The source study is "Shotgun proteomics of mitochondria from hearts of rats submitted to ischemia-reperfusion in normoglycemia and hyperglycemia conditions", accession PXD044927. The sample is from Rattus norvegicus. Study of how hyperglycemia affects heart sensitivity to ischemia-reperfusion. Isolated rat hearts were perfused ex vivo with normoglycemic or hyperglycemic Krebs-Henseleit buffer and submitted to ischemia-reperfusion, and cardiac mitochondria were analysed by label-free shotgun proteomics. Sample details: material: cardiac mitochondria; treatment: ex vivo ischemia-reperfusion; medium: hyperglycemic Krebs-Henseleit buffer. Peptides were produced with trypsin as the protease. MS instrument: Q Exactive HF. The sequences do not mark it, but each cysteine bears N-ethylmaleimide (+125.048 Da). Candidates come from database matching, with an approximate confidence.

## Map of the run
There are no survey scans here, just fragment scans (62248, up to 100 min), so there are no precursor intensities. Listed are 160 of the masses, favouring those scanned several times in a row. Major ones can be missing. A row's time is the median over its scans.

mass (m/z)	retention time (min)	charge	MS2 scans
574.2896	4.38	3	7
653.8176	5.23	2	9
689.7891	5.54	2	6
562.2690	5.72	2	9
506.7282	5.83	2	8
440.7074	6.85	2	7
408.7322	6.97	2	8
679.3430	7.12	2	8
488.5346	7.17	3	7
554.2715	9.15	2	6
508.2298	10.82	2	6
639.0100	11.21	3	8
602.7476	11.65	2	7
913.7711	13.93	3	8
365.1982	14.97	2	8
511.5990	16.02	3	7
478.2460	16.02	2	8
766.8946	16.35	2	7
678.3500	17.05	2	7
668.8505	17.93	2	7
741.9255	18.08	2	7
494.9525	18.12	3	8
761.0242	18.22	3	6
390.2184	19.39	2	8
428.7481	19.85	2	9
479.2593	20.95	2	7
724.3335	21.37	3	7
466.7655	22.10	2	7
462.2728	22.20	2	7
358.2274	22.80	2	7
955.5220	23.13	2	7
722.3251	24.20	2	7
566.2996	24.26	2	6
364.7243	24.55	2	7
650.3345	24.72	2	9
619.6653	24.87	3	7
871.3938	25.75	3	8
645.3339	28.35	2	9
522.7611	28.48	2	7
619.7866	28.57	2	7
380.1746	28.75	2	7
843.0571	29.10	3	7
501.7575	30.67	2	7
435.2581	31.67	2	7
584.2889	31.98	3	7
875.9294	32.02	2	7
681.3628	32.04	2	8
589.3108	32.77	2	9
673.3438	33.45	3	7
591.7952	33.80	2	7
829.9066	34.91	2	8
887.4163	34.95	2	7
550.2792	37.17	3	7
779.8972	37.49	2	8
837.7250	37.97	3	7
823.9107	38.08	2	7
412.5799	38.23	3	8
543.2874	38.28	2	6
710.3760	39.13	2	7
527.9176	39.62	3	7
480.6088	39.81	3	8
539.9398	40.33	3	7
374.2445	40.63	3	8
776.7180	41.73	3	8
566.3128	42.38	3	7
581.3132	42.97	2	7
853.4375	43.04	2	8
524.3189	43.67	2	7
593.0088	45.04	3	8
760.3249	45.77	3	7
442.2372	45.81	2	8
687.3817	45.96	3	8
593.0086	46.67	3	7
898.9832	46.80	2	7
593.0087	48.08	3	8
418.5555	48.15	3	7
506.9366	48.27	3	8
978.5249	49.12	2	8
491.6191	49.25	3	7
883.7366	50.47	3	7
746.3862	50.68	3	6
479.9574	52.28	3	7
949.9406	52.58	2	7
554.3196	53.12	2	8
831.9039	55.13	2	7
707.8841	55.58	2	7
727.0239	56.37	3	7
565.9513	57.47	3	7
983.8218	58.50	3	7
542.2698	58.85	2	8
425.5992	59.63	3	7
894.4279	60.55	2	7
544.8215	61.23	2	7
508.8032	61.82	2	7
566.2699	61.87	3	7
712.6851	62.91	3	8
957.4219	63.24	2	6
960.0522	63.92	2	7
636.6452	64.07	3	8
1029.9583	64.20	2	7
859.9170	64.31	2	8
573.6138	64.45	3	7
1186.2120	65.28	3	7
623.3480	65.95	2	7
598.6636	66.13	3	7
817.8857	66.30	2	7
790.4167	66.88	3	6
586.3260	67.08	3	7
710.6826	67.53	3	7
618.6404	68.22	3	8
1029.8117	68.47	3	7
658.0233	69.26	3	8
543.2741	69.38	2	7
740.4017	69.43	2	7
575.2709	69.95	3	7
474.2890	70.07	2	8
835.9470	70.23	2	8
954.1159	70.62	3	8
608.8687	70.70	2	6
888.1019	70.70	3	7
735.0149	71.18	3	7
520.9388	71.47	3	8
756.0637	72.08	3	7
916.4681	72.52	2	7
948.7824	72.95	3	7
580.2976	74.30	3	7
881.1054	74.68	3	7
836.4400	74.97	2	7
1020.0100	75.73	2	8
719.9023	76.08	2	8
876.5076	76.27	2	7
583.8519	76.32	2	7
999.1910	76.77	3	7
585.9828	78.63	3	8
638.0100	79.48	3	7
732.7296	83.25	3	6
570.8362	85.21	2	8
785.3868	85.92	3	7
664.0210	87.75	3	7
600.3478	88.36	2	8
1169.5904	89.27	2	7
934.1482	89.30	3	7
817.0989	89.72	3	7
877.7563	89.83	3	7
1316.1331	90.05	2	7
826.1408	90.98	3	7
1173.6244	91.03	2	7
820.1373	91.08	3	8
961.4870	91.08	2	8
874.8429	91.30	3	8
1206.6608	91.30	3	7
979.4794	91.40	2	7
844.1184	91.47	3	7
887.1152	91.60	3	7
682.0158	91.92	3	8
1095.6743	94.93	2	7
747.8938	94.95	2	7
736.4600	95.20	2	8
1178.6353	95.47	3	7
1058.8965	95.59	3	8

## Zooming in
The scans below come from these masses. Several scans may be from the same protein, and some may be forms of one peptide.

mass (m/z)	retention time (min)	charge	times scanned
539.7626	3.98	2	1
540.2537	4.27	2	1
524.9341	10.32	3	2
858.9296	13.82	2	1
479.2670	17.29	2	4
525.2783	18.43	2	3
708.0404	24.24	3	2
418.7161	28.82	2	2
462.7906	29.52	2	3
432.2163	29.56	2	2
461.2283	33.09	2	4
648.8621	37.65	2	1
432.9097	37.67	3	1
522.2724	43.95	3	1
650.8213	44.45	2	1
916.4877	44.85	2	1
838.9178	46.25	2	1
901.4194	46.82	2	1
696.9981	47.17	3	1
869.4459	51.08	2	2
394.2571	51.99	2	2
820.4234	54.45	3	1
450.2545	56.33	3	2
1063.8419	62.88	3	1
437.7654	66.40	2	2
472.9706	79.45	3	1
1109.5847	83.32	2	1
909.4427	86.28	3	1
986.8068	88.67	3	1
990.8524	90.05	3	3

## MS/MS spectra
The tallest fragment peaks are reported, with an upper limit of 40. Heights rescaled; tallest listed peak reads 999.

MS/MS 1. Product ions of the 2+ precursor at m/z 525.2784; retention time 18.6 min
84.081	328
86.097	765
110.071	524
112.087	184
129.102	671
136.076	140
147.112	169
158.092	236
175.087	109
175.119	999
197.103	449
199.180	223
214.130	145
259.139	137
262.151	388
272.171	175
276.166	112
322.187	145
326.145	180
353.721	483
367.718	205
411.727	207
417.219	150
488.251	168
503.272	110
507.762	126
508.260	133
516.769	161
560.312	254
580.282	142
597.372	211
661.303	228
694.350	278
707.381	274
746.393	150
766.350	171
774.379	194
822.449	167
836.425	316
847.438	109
Assignment: GREFGNLTR (confident, 99%)
From: Cytochrome b-c1 complex subunit 8 (Uqcrq, Q7TQ16)
Fragment matches:
mz,ion
175.119,y(1)
86.097,L/I immonium
197.103,b(2)-NH3
836.425,y(7)
707.381,y(6)
560.312,y(5)
158.092,y(1)-NH3
661.303,b(6)
112.087,R-NH3 immonium
326.145,b(3)-NH3
488.251,y(8)-NH3²⁺
516.769,p-NH3²⁺
214.130,b(2)
259.139,y(2)-NH3
276.166,y(2)

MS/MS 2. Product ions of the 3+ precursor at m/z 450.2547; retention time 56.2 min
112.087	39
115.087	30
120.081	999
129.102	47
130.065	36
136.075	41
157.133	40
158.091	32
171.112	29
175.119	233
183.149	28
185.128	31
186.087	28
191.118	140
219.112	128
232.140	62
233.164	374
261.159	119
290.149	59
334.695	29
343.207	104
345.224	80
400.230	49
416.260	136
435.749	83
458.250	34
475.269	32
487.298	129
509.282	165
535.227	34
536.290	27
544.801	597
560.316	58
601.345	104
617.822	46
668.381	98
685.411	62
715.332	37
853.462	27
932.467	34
Assignment: FLAFANPLSGRR (confident, 99%)
From: Myozenin 2 (Predicted), isoform CRA_a (Myoz2, A6HVI2)
Fragment matches:
mz,ion
120.081,F immonium
544.801,y(10)²⁺
233.164,a(2)
175.119,y(1)
509.282,y(9)²⁺
191.118,int AF-CO
219.112,int AF
261.159,b(2)
343.207,y(6)²⁺
601.345,y(11)²⁺
668.381,y(6)-NH3
435.749,y(8)²⁺
685.411,y(6)
290.149,int AFA
400.230,y(7)²⁺
157.133,int LA-CO
112.087,R-NH3 immonium
458.250,y(4)-NH3
158.091,y(1)-NH3
475.269,y(4)
185.128,int LA
334.695,y(6)-NH3²⁺
186.087,int AN
853.462,y(8)-NH3
536.290,y(10)-NH3²⁺
Probably mixed in: NDLRDTFAALGR, charge 3, m/z 450.24; its peaks: y(2) 232.140, y(3) 345.224, y(4) 416.260, y(5) 487.298, b(6) 715.332

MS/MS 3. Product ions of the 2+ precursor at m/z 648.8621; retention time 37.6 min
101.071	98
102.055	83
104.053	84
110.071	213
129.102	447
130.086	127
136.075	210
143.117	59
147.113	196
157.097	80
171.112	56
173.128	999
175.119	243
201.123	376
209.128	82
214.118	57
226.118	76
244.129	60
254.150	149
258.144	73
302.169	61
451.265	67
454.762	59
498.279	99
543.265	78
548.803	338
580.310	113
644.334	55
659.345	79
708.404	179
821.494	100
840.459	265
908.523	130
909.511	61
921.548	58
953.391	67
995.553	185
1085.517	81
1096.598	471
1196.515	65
Assignment: TVTSSLKELYR (confident, 99%)
From: EH domain-containing protein 2 (Ehd2, Q4V8H8)
Fragment matches:
mz,ion
173.128,a(2)
1096.598,y(9)
201.123,b(2)
548.803,y(9)²⁺
175.119,y(1)
136.075,Y immonium
995.553,y(8)
708.404,y(5)
908.523,y(7)
580.310,y(4)
821.494,y(6)
498.279,y(8)²⁺
102.055,E immonium
258.144,int KE
451.265,y(3)
302.169,b(3)
454.762,y(7)²⁺

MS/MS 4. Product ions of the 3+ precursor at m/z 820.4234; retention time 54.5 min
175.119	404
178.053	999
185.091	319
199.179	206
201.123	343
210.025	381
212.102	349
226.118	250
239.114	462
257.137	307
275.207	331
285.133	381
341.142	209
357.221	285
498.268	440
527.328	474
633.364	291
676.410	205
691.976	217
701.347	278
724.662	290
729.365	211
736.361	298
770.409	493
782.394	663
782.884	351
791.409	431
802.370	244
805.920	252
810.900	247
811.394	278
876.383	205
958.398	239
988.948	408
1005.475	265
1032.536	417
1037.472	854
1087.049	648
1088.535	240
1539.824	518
Assignment: SPPNPENIAPGYSGPLKEIPPER (probable, 90%)
From: Myozenin 2 (Predicted), isoform CRA_a (Myoz2, A6HVI2)
Fragment matches:
mz,ion
1539.824,y(14)
770.409,y(14)²⁺
498.268,y(4)
791.409,y(22)³⁺
1032.536,y(19)²⁺
175.119,y(1)
185.091,b(2)
805.920,y(15)²⁺

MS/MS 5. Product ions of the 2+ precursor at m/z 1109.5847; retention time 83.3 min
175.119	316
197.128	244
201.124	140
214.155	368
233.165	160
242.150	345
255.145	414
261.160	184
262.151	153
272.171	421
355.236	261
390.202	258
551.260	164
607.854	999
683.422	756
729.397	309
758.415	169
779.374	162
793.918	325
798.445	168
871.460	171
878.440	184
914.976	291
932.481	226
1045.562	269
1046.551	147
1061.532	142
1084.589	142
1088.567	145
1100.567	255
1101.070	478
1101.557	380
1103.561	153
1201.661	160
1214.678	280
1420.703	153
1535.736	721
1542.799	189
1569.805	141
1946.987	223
Assignment: LFELEEQDLFRDIQGLPR (probable, 90%)
From: EH domain-containing protein 2 (Ehd2, Q4V8H8)
Fragment matches:
mz,ion
607.854,y(10)²⁺
683.422,y(6)
1535.736,b(12)
1101.070,p-NH3²⁺
272.171,y(2)
255.145,y(2)-NH3
214.155,int IQ-CO
242.150,int IQ
793.918,y(13)²⁺
175.119,y(1)
729.397,y(12)²⁺
914.976,y(15)²⁺
390.202,b(3)
1100.567,p-H2O²⁺
1946.987,b(16)
261.160,b(2)
798.445,y(7)
233.165,a(2)
1420.703,b(11)
1084.589,y(9)-NH3
1569.805,y(13)-NH3

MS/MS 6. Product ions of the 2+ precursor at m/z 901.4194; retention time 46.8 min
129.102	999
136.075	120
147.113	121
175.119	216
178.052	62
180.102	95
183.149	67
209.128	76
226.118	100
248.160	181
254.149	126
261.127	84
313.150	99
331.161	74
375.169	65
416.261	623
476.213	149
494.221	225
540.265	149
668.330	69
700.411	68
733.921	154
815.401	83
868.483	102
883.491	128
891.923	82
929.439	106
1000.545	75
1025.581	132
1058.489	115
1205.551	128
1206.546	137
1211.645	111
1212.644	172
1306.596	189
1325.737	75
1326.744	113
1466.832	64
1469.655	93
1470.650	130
Assignment: SDKYTFENFQYETK isolated at M+2 (confident, 99%)
From: Myozenin 2 (Predicted), isoform CRA_a (Myoz2, A6HVI2)
Fragment matches:
mz,ion
129.102,y(1)-H2O
494.221,b(4)
1306.596,y(10)
248.160,y(2)
476.213,b(4)-H2O
540.265,y(4)
1206.546,y(9)+i
1470.650,y(11)+i
1205.551,y(9)
147.113,y(1)
136.075,Y immonium
1058.489,y(8)
929.439,y(7)
313.150,b(3)-H2O
1469.655,y(11)
815.401,y(6)
331.161,b(3)
668.330,y(5)

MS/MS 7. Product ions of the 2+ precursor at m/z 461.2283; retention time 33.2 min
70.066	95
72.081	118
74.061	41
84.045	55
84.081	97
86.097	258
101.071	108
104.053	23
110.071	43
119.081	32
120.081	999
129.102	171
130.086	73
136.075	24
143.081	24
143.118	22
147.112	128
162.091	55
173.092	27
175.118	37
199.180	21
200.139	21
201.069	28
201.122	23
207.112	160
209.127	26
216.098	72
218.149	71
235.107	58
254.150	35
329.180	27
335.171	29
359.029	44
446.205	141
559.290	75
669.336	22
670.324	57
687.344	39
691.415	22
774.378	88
Assignment: FSQICAK (confident, 99%)
From: ATP synthase F(1) complex subunit epsilon, mitochondrial (Atp5f1e, P29418)
Fragment matches:
mz,ion
120.081,F immonium
86.097,L/I immonium
129.102,y(1)-H2O
207.112,a(2)
446.205,y(3)
147.112,y(1)
101.071,Q immonium
84.081,K-NH3 immonium
774.378,y(6)
559.290,y(4)
130.086,y(1)-NH3
216.098,int SQ
218.149,y(2)
235.107,b(2)
670.324,y(5)-NH3
84.045,Q-NH3 immonium
687.344,y(5)
335.171,a(3)
329.180,int SQI
201.122,y(2)-NH3
200.139,y(2)-H2O

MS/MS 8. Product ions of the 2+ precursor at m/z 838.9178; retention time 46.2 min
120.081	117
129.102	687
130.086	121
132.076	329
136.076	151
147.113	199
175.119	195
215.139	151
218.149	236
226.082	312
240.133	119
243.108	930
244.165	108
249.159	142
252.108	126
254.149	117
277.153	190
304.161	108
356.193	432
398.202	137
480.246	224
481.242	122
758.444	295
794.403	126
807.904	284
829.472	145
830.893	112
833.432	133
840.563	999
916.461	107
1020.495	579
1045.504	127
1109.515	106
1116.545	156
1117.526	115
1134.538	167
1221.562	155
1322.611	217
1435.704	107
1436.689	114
Assignment: unknown

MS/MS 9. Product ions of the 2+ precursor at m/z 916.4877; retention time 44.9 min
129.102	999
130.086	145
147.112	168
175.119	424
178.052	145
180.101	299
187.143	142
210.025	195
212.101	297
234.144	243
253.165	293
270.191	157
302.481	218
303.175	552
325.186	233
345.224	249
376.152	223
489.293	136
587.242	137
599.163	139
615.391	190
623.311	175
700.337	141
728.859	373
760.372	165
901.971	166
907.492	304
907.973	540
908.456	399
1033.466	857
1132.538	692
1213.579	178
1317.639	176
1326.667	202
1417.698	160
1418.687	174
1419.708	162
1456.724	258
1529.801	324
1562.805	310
Assignment: IRHVISYSLSPFEQR (probable, 90%)
From: Cytochrome b-c1 complex subunit 8 (Uqcrq, Q7TQ16)
Fragment matches:
mz,ion
303.175,y(2)
907.973,p-NH3²⁺
175.119,y(1)
1529.801,b(13)
1562.805,y(13)
907.492,p-H2O²⁺
253.165,b(2)-NH3
1326.667,y(11)
1213.579,y(10)
270.191,b(2)
489.293,b(4)-NH3
Probably mixed in: IM[Oxidation]DPNIVGSEHYDVAR, charge 2, m/z 916.43; its peaks: y(3) 345.224, b(3) 376.152, y(5) 623.311, y(6) 760.372, y(9) 1033.466, y(10) 1132.538

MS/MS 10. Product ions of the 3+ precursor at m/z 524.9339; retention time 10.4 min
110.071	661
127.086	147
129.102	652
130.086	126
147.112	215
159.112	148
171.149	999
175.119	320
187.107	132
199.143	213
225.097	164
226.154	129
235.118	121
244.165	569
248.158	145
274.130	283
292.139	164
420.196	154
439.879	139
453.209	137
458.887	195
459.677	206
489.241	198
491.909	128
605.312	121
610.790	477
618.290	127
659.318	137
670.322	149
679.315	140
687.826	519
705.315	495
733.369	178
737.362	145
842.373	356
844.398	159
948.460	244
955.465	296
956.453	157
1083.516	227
Assignment: VVGPHQLHSEANER (confident, 99%)
From: Uncharacterized protein RGD1309188_predicted (Timm29, A6JNT6)
Fragment matches:
mz,ion
171.149,a(2)
110.071,H immonium
687.826,y(12)²⁺
705.315,y(6)
610.790,y(10)²⁺
842.373,y(7)
175.119,y(1)
955.465,y(8)
1083.516,y(9)
199.143,b(2)
489.241,y(4)
458.887,y(12)³⁺
292.139,int GPH
225.097,int HS
420.196,int GPHQ
737.362,y(13)²⁺
679.315,y(12)-NH3²⁺
439.879,y(11)³⁺
659.318,y(11)²⁺
491.909,y(13)³⁺
235.118,int PH

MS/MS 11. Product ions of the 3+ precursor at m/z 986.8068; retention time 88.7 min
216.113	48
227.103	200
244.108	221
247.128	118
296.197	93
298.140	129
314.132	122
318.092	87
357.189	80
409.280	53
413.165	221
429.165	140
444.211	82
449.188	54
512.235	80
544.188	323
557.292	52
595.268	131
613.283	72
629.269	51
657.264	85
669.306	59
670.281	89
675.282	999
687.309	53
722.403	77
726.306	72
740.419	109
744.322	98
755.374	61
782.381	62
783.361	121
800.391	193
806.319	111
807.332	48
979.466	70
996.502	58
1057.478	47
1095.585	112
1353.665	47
Assignment: GWISENIPVVITTEPAEDVTMPESDDL isolated at M+1 (probable, 90%)
From: Myozenin 2 (Predicted), isoform CRA_a (Myoz2, A6HVI2)
Fragment matches:
mz,ion
675.282,y(6)
544.188,int PESDD
244.108,b(2)
413.165,int PAED
227.103,int EP
800.391,b(7)
298.140,int EPA
314.132,int PES
783.361,b(7)-NH3
247.128,y(2)
1095.585,b(10)
806.319,y(7)
296.197,int PVV
670.281,b(6)-NH3
318.092,int SDD
657.264,y(6)-H2O
444.211,int ISEN
357.189,b(3)
512.235,int PAEDV
613.283,int PAEDVT
782.381,b(7)-H2O
669.306,b(6)-H2O
996.502,b(9)
449.188,y(4)
409.280,int IPVV
687.309,b(6)
216.113,a(2)

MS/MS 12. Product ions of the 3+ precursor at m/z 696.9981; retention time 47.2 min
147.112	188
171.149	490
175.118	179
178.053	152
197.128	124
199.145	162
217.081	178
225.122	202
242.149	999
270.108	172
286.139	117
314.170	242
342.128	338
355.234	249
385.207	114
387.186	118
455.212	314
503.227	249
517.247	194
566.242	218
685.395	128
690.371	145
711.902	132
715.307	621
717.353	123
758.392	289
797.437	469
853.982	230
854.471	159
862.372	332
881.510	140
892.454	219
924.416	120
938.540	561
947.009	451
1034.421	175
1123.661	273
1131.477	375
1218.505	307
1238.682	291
Assignment: IQLEHHISPGDFPDCQK (confident, 99%)
From: EH domain-containing protein 2 (Ehd2, Q4V8H8)
Fragment matches:
mz,ion
242.149,b(2)
715.307,y(5)
1131.477,y(9)
862.372,y(6)
1218.505,y(10)
758.392,b(6)
503.227,y(3)
355.234,b(3)
566.242,y(9)²⁺
225.122,b(2)-NH3
517.247,int LEHH
147.112,y(1)
1034.421,y(8)
270.108,int PGD
924.416,y(15)²⁺

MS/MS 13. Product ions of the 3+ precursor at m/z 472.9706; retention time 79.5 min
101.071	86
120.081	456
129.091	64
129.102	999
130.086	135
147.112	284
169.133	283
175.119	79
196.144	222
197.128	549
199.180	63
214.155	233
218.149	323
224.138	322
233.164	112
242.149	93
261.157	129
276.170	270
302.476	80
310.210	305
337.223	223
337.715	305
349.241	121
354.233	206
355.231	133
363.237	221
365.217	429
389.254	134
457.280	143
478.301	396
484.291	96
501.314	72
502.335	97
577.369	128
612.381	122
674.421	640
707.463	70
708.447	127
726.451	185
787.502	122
Assignment: QLIFKLPVIFAK (confident, 99%)
From: EH domain-containing protein 2 (Ehd2, Q4V8H8)
Fragment matches:
mz,ion
129.102,y(1)-H2O
674.421,y(6)
197.128,int PV
120.081,F immonium
365.217,y(3)
478.301,y(4)
218.149,y(2)
224.138,b(2)-H2O
310.210,int LPV
337.715,y(6)²⁺
147.112,y(1)
169.133,int PV-CO
276.170,int FK
214.155,a(2)
337.223,b(3)-H2O
363.237,b(6)-H2O²⁺
726.451,b(6)-NH3
457.280,int PVIF
130.086,y(1)-NH3
389.254,int IFK
355.231,b(3)
261.157,int IF
577.369,y(5)
787.502,y(7)
612.381,b(5)-H2O
233.164,int IF-CO
502.335,int LIFK
484.291,b(4)-H2O
242.149,b(2)
101.071,a(1)

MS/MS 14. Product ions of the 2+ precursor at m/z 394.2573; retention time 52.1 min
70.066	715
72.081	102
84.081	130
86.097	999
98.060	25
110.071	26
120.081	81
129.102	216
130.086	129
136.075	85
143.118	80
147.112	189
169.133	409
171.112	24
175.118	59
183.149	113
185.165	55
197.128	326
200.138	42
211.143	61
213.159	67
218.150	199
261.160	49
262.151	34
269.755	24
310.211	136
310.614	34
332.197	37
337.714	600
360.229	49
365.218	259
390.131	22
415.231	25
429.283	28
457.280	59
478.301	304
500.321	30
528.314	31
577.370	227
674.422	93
Compared with scan 13, this peptide measures about 629.39 Da lighter. Recurring here: that scan's y(1), y(2), y(3), y(4), y(5), y(6) and y(6)²⁺.
Assignment: LPVIFAK (confident, 99%)
From: EH domain-containing protein 2 (Ehd2, Q4V8H8)
Fragment matches:
mz,ion
86.097,L/I immonium
70.066,P immonium
337.714,y(6)²⁺
169.133,int PV-CO
197.128,int PV
478.301,y(4)
365.218,y(3)
577.370,y(5)
129.102,y(1)-H2O
218.150,y(2)
147.112,y(1)
310.211,b(3)
84.081,K-NH3 immonium
130.086,y(1)-NH3
183.149,a(2)
72.081,V immonium
674.422,y(6)
120.081,F immonium
213.159,int VI
211.143,b(2)
457.280,int PVIF
185.165,int VI-CO
261.160,int IF
360.229,int VIF
200.138,y(2)-H2O
332.197,int IFA
528.314,int PVIFA

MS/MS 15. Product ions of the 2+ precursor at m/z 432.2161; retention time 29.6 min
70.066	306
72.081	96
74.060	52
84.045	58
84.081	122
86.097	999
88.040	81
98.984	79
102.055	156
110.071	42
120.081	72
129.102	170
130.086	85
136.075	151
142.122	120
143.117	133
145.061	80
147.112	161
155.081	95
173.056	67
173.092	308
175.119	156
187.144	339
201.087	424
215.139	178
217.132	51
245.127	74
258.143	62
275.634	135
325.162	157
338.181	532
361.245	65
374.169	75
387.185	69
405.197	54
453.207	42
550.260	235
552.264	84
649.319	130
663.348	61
Assignment: AELPDYR (confident, 99%)
From: Myozenin 2 (Predicted), isoform CRA_a (Myoz2, A6HVI2)
Fragment matches:
mz,ion
86.097,L/I immonium
338.181,y(2)
201.087,b(2)
173.092,a(2)
70.066,P immonium
550.260,y(4)
175.119,y(1)
102.055,E immonium
136.075,Y immonium
275.634,y(4)²⁺
88.040,D immonium
663.348,y(5)
84.045,E-H2O immonium
453.207,y(3)

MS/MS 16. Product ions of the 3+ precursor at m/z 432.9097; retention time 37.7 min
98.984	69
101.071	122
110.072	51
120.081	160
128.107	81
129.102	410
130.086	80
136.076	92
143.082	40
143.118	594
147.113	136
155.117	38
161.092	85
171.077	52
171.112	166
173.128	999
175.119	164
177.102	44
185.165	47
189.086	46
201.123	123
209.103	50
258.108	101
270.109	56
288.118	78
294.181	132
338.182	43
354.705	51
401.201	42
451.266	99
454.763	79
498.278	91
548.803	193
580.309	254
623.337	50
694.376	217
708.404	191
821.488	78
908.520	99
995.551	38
Same neutral mass as scan 3, in a different charge state and at about the same time. Shared peaks include that scan's y(4), y(5), y(6), y(7), y(7)²⁺, y(8), y(8)²⁺ and y(9)²⁺.
Assignment: TVTSSLKELYR (confident, 99%)
From: EH domain-containing protein 2 (Ehd2, Q4V8H8)
Fragment matches:
mz,ion
173.128,a(2)
580.309,y(4)
548.803,y(9)²⁺
708.404,y(5)
175.119,y(1)
201.123,b(2)
908.520,y(7)
451.266,y(3)
136.076,Y immonium
498.278,y(8)²⁺
161.092,int TS-CO
454.763,y(7)²⁺
821.488,y(6)
171.077,int TS-H2O
354.705,y(5)²⁺
189.086,int TS
338.182,y(2)
995.551,y(8)

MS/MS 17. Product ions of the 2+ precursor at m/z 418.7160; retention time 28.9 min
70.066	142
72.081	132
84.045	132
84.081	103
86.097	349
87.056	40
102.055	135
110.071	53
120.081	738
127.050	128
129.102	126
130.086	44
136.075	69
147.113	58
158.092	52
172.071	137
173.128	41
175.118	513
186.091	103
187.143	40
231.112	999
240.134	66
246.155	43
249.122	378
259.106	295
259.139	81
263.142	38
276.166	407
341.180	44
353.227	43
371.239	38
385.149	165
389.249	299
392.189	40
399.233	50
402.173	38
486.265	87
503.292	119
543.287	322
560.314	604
Relative to scan 1, the neutral mass is about 213.12 Da lighter. Shared peaks include that scan's y(1), y(2) and y(5).
Assignment: EFGNLTR (probable, 95%)
From: Cytochrome b-c1 complex subunit 8 (Uqcrq, Q7TQ16) (or a close relative)
Fragment matches:
mz,ion
120.081,F immonium
560.314,y(5)
175.118,y(1)
276.166,y(2)
249.122,a(2)
86.097,L/I immonium
543.287,y(5)-NH3
389.249,y(3)
259.106,b(2)-H2O
172.071,int GN
102.055,a(1)
84.045,E-H2O immonium
503.292,y(4)
486.265,y(4)-NH3
259.139,y(2)-NH3
158.092,y(1)-NH3
87.056,N immonium
371.239,y(3)-H2O

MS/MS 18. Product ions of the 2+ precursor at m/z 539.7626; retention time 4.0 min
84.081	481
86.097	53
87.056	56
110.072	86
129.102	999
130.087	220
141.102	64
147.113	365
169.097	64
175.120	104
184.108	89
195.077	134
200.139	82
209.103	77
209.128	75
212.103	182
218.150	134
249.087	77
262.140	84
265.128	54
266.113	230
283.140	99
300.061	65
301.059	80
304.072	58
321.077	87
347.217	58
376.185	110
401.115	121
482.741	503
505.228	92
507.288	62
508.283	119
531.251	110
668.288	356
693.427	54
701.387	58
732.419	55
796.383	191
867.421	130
Assignment: NPAKYENDK (confident, 99%)
From: Cytochrome b-c1 complex subunit 8 (Uqcrq, Q7TQ16)
Fragment matches:
mz,ion
129.102,y(1)-H2O
482.741,y(8)²⁺
84.081,K-NH3 immonium
147.113,y(1)
668.288,y(5)
266.113,b(3)-NH3
130.087,y(1)-NH3
796.383,y(6)
212.103,b(2)
195.077,b(2)-NH3
867.421,y(7)
531.251,p-NH3²⁺
376.185,y(3)
283.140,b(3)
505.228,y(4)
184.108,a(2)
262.140,y(2)
200.139,int AK
141.102,int PA-CO
169.097,int PA
87.056,a(1)
265.128,b(3)-H2O

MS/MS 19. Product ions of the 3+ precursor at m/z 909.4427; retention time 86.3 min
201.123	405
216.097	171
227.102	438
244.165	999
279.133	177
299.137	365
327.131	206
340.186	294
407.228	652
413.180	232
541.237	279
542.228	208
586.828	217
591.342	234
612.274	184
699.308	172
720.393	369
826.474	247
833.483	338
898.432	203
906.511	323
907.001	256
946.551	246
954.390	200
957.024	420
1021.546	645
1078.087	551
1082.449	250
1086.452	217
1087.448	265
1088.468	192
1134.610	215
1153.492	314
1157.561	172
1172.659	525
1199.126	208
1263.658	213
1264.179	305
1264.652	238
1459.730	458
Assignment: YYQSPWEQAIGDDPELLEALYPK isolated at M+1 (confident, 99%)
From: Myozenin 2 (Predicted), isoform CRA_a (Myoz2, A6HVI2)
Fragment matches:
mz,ion
244.165,y(2)
407.228,y(3)
1172.659,y(10)
1459.730,y(13)
227.102,int PE
720.393,y(6)
299.137,a(2)
833.483,y(7)
1153.492,b(9)
340.186,int PEL
541.237,int PWEQ
1082.449,b(8)
946.551,y(8)
591.342,y(5)
413.180,int PWE
586.828,y(10)²⁺
542.228,b(4)
327.131,b(2)
954.390,b(7)
612.274,int PWEQA
216.097,int QS

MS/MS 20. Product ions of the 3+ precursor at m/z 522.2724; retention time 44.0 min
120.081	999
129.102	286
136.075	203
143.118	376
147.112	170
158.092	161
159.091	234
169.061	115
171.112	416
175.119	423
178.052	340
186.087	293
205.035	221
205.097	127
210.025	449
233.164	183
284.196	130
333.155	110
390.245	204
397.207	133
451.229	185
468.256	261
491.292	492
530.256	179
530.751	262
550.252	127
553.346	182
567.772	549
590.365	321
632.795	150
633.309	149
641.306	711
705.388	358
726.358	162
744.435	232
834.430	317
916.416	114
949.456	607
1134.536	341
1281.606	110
Assignment: no confident match

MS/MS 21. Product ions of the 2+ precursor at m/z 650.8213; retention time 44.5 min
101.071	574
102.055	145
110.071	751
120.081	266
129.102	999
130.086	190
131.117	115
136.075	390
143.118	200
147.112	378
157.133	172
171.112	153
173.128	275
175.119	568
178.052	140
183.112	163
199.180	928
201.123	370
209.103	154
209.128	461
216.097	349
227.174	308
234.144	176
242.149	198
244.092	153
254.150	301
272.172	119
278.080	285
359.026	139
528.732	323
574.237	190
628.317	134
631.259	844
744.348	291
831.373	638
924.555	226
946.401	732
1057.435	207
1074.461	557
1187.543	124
Assignment: ILQDSLGGNCR (confident, 99%)
From: Kinesin-1 heavy chain (Kif5b, Q2PQA9) (or a close relative)
Fragment matches:
mz,ion
199.180,a(2)
631.259,y(5)
946.401,y(8)
831.373,y(7)
101.071,Q immonium
175.119,y(1)
1074.461,y(9)
201.123,int SL
216.097,int QD-CO
528.732,y(9)-H2O²⁺
227.174,b(2)
744.348,y(6)
173.128,int SL-CO
1057.435,y(9)-NH3
143.118,int LG-CO
242.149,int LQ
574.237,y(4)
183.112,int SL-H2O
171.112,int LG
244.092,int QD
1187.543,y(10)

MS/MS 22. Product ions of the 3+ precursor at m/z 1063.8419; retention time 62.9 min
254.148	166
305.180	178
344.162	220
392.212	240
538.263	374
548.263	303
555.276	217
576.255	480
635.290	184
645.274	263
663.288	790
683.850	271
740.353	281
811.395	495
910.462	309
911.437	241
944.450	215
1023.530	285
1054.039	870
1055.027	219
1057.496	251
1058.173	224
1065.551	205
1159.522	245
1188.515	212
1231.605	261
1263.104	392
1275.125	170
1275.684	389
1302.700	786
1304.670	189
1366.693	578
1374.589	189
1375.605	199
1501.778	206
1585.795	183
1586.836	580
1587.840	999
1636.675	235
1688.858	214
Assignment: FGSFHSPALEDADFDGKPM[Oxidation]VLVAGQYSTGK isolated at M+2 (probable, 90%)
From: EH domain-containing protein 2 (Ehd2, Q4V8H8)
Fragment matches:
mz,ion
663.288,b(6)
1302.700,y(13)-CH4SO
1366.693,y(13)
811.395,y(8)
576.255,b(5)
1263.104,y(24)²⁺
910.462,y(9)
1023.530,y(10)
740.353,y(7)
683.850,y(13)²⁺
645.274,b(6)-H2O
1057.496,p-NH3³⁺
392.212,y(4)
1636.675,b(15)
344.162,int PM[Oxidation]V
555.276,y(5)
944.450,b(9)
1188.515,b(11)
1374.589,b(13)
635.290,a(6)
305.180,y(3)

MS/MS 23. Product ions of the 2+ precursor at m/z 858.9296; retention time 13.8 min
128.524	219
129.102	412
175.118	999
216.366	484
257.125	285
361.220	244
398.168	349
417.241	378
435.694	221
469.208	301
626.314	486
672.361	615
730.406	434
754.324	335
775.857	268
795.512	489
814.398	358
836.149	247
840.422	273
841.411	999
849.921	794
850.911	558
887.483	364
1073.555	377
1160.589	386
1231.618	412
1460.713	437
Assignment: QQSAAASADSKPVDVSR (confident, 99%)
From: Aminoacyl tRNA synthetase complex-interacting multifunctional protein 1 (Aimp1, Q4G079)
Fragment matches:
mz,ion
175.118,y(1)
849.921,p-H2O²⁺
672.361,y(6)
1460.713,y(15)
1231.618,y(12)
1160.589,y(11)
1073.555,y(10)
887.483,y(8)
398.168,b(4)-NH3
469.208,b(5)-NH3
257.125,b(2)
361.220,y(3)

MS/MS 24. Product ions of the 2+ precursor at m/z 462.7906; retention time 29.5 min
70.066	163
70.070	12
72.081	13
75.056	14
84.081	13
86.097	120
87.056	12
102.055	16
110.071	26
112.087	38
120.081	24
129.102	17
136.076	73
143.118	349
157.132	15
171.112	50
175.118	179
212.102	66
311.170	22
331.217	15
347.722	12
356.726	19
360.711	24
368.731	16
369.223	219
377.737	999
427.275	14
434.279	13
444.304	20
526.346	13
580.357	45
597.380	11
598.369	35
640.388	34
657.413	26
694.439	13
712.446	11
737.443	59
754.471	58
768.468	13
Assignment: GIPNVLRR (confident, 99%)
From: Cytochrome b-c1 complex subunit 8 (Uqcrq, Q7TQ16)
Fragment matches:
mz,ion
377.737,y(6)²⁺
143.118,a(2)
369.223,y(6)-NH3²⁺
175.118,y(1)
70.066,P immonium
86.097,L/I immonium
212.102,int PN
737.443,y(6)-NH3
754.471,y(6)
171.112,b(2)
580.357,int PNVLR
112.087,R-NH3 immonium
640.388,y(5)-NH3
657.413,y(5)
311.170,int PNV
444.304,y(3)
331.217,y(2)
427.275,y(3)-NH3
434.279,y(7)²⁺
526.346,y(4)-NH3
72.081,V immonium
87.056,N immonium

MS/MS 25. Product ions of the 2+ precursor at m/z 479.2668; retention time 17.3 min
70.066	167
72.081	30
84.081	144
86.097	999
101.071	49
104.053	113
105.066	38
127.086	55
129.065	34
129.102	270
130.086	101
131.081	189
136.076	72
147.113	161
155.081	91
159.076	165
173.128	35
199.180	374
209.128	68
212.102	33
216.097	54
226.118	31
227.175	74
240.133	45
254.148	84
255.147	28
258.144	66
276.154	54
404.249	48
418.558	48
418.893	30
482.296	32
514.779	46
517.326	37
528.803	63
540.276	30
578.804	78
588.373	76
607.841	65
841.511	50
Assignment: no reliable match

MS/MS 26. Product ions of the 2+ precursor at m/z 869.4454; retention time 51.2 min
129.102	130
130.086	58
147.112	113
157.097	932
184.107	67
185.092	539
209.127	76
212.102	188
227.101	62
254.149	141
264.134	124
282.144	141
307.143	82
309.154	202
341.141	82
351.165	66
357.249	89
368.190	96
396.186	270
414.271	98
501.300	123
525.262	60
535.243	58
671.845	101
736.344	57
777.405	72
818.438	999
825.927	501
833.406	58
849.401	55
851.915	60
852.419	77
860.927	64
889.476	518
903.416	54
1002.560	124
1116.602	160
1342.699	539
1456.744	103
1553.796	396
Compared with scan 4, this peptide measures about 721.37 Da lighter. Shared peaks include that scan's b(2). Shifted by that mass, divided by the ion's charge: that scan's y(14) to 818.438 (y(8) here), y(19)²⁺ to 671.845 (y(13)²⁺ here).
Assignment: SPPNPENIAPGYSGPLK (confident, 99%)
From: Myozenin 2 (Predicted), isoform CRA_a (Myoz2, A6HVI2)
Fragment matches:
mz,ion
818.438,y(8)
157.097,a(2)
185.092,b(2)
1342.699,y(13)
889.476,y(9)
825.927,y(16)²⁺
1553.796,y(15)
396.186,b(4)
309.154,int PPN
212.102,int PN
1116.602,y(11)
254.149,a(3)
282.144,b(3)
129.102,y(1)-H2O
264.134,b(3)-H2O
1002.560,y(10)
501.300,y(5)
147.112,y(1)
1456.744,y(14)
671.845,y(13)²⁺
414.271,y(4)
368.190,a(4)
357.249,y(3)
777.405,y(15)²⁺
184.107,int PN-CO
860.927,p-NH3²⁺
227.101,int PE
525.262,int PENIA
130.086,y(1)-NH3
849.401,b(8)
903.416,b(9)-NH3

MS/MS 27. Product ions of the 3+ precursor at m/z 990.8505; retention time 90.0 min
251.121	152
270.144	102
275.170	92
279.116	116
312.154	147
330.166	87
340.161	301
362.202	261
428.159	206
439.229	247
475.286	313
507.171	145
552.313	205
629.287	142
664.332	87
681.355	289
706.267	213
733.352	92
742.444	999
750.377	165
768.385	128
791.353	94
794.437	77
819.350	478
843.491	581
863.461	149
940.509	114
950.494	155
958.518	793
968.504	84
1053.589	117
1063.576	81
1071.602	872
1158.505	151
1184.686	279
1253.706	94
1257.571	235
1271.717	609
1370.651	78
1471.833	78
Assignment: FMCAQLPNQVLESISIIDTPGILSGAK (confident, 99%)
From: EH domain-containing protein 2 (Ehd2, Q4V8H8)
Fragment matches:
mz,ion
742.444,y(8)
1071.602,y(11)
958.518,y(10)
1271.717,y(13)
843.491,y(9)
819.350,b(6)
475.286,y(5)
340.161,int PNQ
681.355,int PNQVLE
1184.686,y(12)
362.202,y(4)
439.229,int PNQV
1257.571,b(10)
706.267,b(5)
428.159,int CAQ
552.313,int PNQVL
251.121,a(2)
1158.505,b(9)
312.154,int LES-H2O
507.171,b(3)
1053.589,y(11)-H2O
279.116,b(2)
940.509,y(10)-H2O
791.353,a(6)
1253.706,y(13)-H2O
275.170,y(3)
330.166,int LES
1471.833,y(15)
1370.651,b(11)

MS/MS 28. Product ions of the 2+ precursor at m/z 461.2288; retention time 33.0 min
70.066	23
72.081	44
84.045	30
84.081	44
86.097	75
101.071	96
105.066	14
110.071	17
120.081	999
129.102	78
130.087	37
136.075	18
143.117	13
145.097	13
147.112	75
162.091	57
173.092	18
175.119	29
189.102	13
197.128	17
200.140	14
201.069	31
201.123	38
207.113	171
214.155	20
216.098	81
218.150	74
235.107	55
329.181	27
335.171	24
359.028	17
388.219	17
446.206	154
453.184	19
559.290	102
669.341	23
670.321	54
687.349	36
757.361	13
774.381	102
The same precursor as scan 7 and at about the same time. The peaks in common include scan 7's b(2), y(1), y(2), y(3), y(4), y(5) and y(6).
Assignment: FSQICAK (confident, 99%)
From: ATP synthase F(1) complex subunit epsilon, mitochondrial (Atp5f1e, P29418)
Fragment matches:
mz,ion
120.081,F immonium
207.113,a(2)
446.206,y(3)
559.290,y(4)
774.381,y(6)
101.071,Q immonium
216.098,int SQ
129.102,y(1)-H2O
86.097,L/I immonium
147.112,y(1)
218.150,y(2)
235.107,b(2)
670.321,y(5)-NH3
84.081,K-NH3 immonium
201.123,y(2)-NH3
130.087,y(1)-NH3
687.349,y(5)
84.045,Q-NH3 immonium
329.181,int SQI
335.171,a(3)
200.140,y(2)-H2O
757.361,y(6)-NH3

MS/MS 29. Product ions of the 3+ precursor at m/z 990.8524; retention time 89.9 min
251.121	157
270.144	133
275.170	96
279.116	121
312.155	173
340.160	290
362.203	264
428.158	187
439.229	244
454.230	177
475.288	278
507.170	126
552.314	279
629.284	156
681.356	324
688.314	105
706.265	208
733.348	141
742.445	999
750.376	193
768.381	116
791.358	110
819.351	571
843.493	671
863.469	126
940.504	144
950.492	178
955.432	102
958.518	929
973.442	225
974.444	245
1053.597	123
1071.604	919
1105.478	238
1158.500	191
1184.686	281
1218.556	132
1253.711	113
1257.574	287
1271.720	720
Same precursor as scan 27 and at about the same time. Shared peaks include that scan's y(4), y(5), y(8), y(9), y(10), y(11), y(12) and y(13).
Assignment: FMCAQLPNQVLESISIIDTPGILSGAK (confident, 99%)
From: EH domain-containing protein 2 (Ehd2, Q4V8H8)
Fragment matches:
mz,ion
742.445,y(8)
958.518,y(10)
1071.604,y(11)
1271.720,y(13)
843.493,y(9)
819.351,b(6)
681.356,int PNQVLE
340.160,int PNQ
1257.574,b(10)
1184.686,y(12)
552.314,int PNQVL
475.288,y(5)
362.203,y(4)
439.229,int PNQV
706.265,b(5)
1158.500,b(9)
428.158,int CAQ
251.121,a(2)
940.504,y(10)-H2O
507.170,b(3)
1053.597,y(11)-H2O
279.116,b(2)
1253.711,y(13)-H2O
791.358,a(6)
275.170,y(3)

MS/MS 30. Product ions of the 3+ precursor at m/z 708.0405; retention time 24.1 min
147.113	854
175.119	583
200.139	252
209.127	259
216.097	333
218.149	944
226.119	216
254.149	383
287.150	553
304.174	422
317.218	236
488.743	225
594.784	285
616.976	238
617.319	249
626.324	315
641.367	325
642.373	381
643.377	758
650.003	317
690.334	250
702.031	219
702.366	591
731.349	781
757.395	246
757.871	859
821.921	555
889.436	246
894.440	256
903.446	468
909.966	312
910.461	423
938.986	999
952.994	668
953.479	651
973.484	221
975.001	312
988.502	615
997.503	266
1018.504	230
Assignment: FRPLNESEVNRGDKYVAK (probable, 90%)
From: Kinesin-1 heavy chain (Kif5b, Q2PQA9)
Fragment matches:
mz,ion
218.149,y(2)
757.871,b(13)²⁺
147.113,y(1)
952.994,b(16)²⁺
988.502,b(17)²⁺
702.366,p-NH3³⁺
821.921,b(14)²⁺
287.150,b(2)-NH3
903.446,b(15)²⁺
910.461,y(16)²⁺+i
304.174,b(2)
909.966,y(16)²⁺
894.440,b(15)-H2O²⁺
200.139,y(2)-H2O
757.395,b(6)
317.218,y(3)
973.484,b(8)
702.031,p-H2O³⁺

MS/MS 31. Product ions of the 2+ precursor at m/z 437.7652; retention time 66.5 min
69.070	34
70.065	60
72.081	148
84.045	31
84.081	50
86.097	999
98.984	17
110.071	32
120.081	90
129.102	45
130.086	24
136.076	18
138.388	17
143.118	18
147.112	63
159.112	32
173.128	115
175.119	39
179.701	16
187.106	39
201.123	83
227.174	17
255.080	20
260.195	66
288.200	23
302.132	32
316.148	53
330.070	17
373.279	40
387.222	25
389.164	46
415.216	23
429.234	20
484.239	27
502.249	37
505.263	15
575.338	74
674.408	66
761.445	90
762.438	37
Assignment: ISVSDLLK (confident, 99%)
From: Leukocyte surface antigen CD47 (Cd47, P97829)
Fragment matches:
mz,ion
86.097,L/I immonium
72.081,V immonium
173.128,a(2)
761.445,y(7)
201.123,b(2)
575.338,y(5)
260.195,y(2)
674.408,y(6)
147.112,y(1)
316.148,int SDL
84.081,K-NH3 immonium
389.164,int SVSD
129.102,y(1)-H2O
373.279,y(3)
187.106,int SV
502.249,b(5)
302.132,int VSD
159.112,int SV-CO
484.239,b(5)-H2O
387.222,b(4)
130.086,y(1)-NH3
415.216,int VSDL
429.234,int SDLL
227.174,int LL

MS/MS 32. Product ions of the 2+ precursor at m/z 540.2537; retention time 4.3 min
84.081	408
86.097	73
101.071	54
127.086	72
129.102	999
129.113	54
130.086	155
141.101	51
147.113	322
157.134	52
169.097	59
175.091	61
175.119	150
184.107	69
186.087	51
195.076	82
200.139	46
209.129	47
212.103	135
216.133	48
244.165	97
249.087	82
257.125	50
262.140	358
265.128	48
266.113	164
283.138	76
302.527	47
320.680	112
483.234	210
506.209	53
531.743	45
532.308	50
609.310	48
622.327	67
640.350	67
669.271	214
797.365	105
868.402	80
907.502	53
Against scan 18, this peptide measures about 0.98 Da heavier. The peaks in common include that scan's b(2), b(3), y(1) and y(2). Shifted by that mass, divided by the ion's charge: scan 18's y(4) to 506.209, y(5) to 669.271, y(6) to 797.365, y(7) to 868.402, y(8)²⁺ to 483.234.
Assignment: NPAKYEN[Deamidated]DK (confident, 99%)
From: Cytochrome b-c1 complex subunit 8 (Uqcrq, Q7TQ16)
Fragment matches:
mz,ion
129.102,y(1)-H2O
84.081,K-NH3 immonium
262.140,y(2)
147.113,y(1)
669.271,y(5)
483.234,y(8)²⁺
266.113,b(3)-NH3
130.086,y(1)-NH3
212.103,b(2)
797.365,y(6)
195.076,b(2)-NH3
868.402,y(7)
283.138,b(3)
184.107,a(2)
169.097,int PA
506.209,y(4)
141.101,int PA-CO
265.128,b(3)-H2O
200.139,int AK
531.743,p-NH3²⁺

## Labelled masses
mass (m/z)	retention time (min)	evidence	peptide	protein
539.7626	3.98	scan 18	NPAKYENDK	Uqcrq
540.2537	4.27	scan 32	NPAKYEN[Deamidated]DK	Uqcrq
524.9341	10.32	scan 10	VVGPHQLHSEANER	Timm29
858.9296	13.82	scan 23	QQSAAASADSKPVDVSR	Aimp1
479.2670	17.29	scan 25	not assigned	-
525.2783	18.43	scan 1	GREFGNLTR	Uqcrq
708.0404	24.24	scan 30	FRPLNESEVNRGDKYVAK	Kif5b
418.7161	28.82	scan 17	EFGNLTR	Uqcrq (or a close relative)
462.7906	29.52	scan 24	GIPNVLRR	Uqcrq
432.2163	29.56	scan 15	AELPDYR	Myoz2
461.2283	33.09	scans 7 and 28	FSQICAK	Atp5f1e
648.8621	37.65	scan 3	TVTSSLKELYR	Ehd2
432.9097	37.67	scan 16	TVTSSLKELYR	Ehd2
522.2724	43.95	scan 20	not assigned	-
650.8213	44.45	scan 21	ILQDSLGGNCR	Kif5b (or a close relative)
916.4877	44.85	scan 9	IRHVISYSLSPFEQR	Uqcrq
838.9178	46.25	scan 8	not assigned	-
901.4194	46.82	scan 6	SDKYTFENFQYETK isolated at M+2	Myoz2
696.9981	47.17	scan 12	IQLEHHISPGDFPDCQK	Ehd2
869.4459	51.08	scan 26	SPPNPENIAPGYSGPLK	Myoz2
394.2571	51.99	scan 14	LPVIFAK	Ehd2
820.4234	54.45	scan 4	SPPNPENIAPGYSGPLKEIPPER	Myoz2
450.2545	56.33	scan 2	FLAFANPLSGRR	Myoz2
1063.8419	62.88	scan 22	FGSFHSPALEDADFDGKPM[Oxidation]VLVAGQYSTGK isolated at M+2	Ehd2
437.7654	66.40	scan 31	ISVSDLLK	Cd47
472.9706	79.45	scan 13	QLIFKLPVIFAK	Ehd2
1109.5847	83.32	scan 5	LFELEEQDLFRDIQGLPR	Ehd2
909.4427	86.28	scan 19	YYQSPWEQAIGDDPELLEALYPK isolated at M+1	Myoz2
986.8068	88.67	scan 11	GWISENIPVVITTEPAEDVTMPESDDL isolated at M+1	Myoz2
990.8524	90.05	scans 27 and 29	FMCAQLPNQVLESISIIDTPGILSGAK	Ehd2

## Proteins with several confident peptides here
- Scans 1, 9, 17, 18, 24 and 32: 5 peptides of Cytochrome b-c1 complex subunit 8 (Uqcrq, Q7TQ16). These scans cover residues 2-25, 34-41 and 74-82 of its 82 residues. 1 of the peptides could also come from a close relative.
- Scans 2, 4, 6, 11, 15, 19 and 26: 7 peptides of Myozenin 2 (Predicted), isoform CRA_a (Myoz2, A6HVI2). These scans cover residues 65-78, 116-138, 147-169, 177-183, 219-230 and 238-264 of its 264 residues.
- Scans 3, 5, 12, 13, 14, 16, 22, 27 and 29: 7 peptides of EH domain-containing protein 2 (Ehd2, Q4V8H8). These scans cover residues 20-30, 42-71, 136-162, 270-287 and 330-358 of its 543 residues.
- Scans 21 and 30: 2 peptides of Kinesin-1 heavy chain (Kif5b, Q2PQA9). These scans cover residues 15-32 and 285-295 of its 963 residues. 1 of the peptides could also come from a close relative.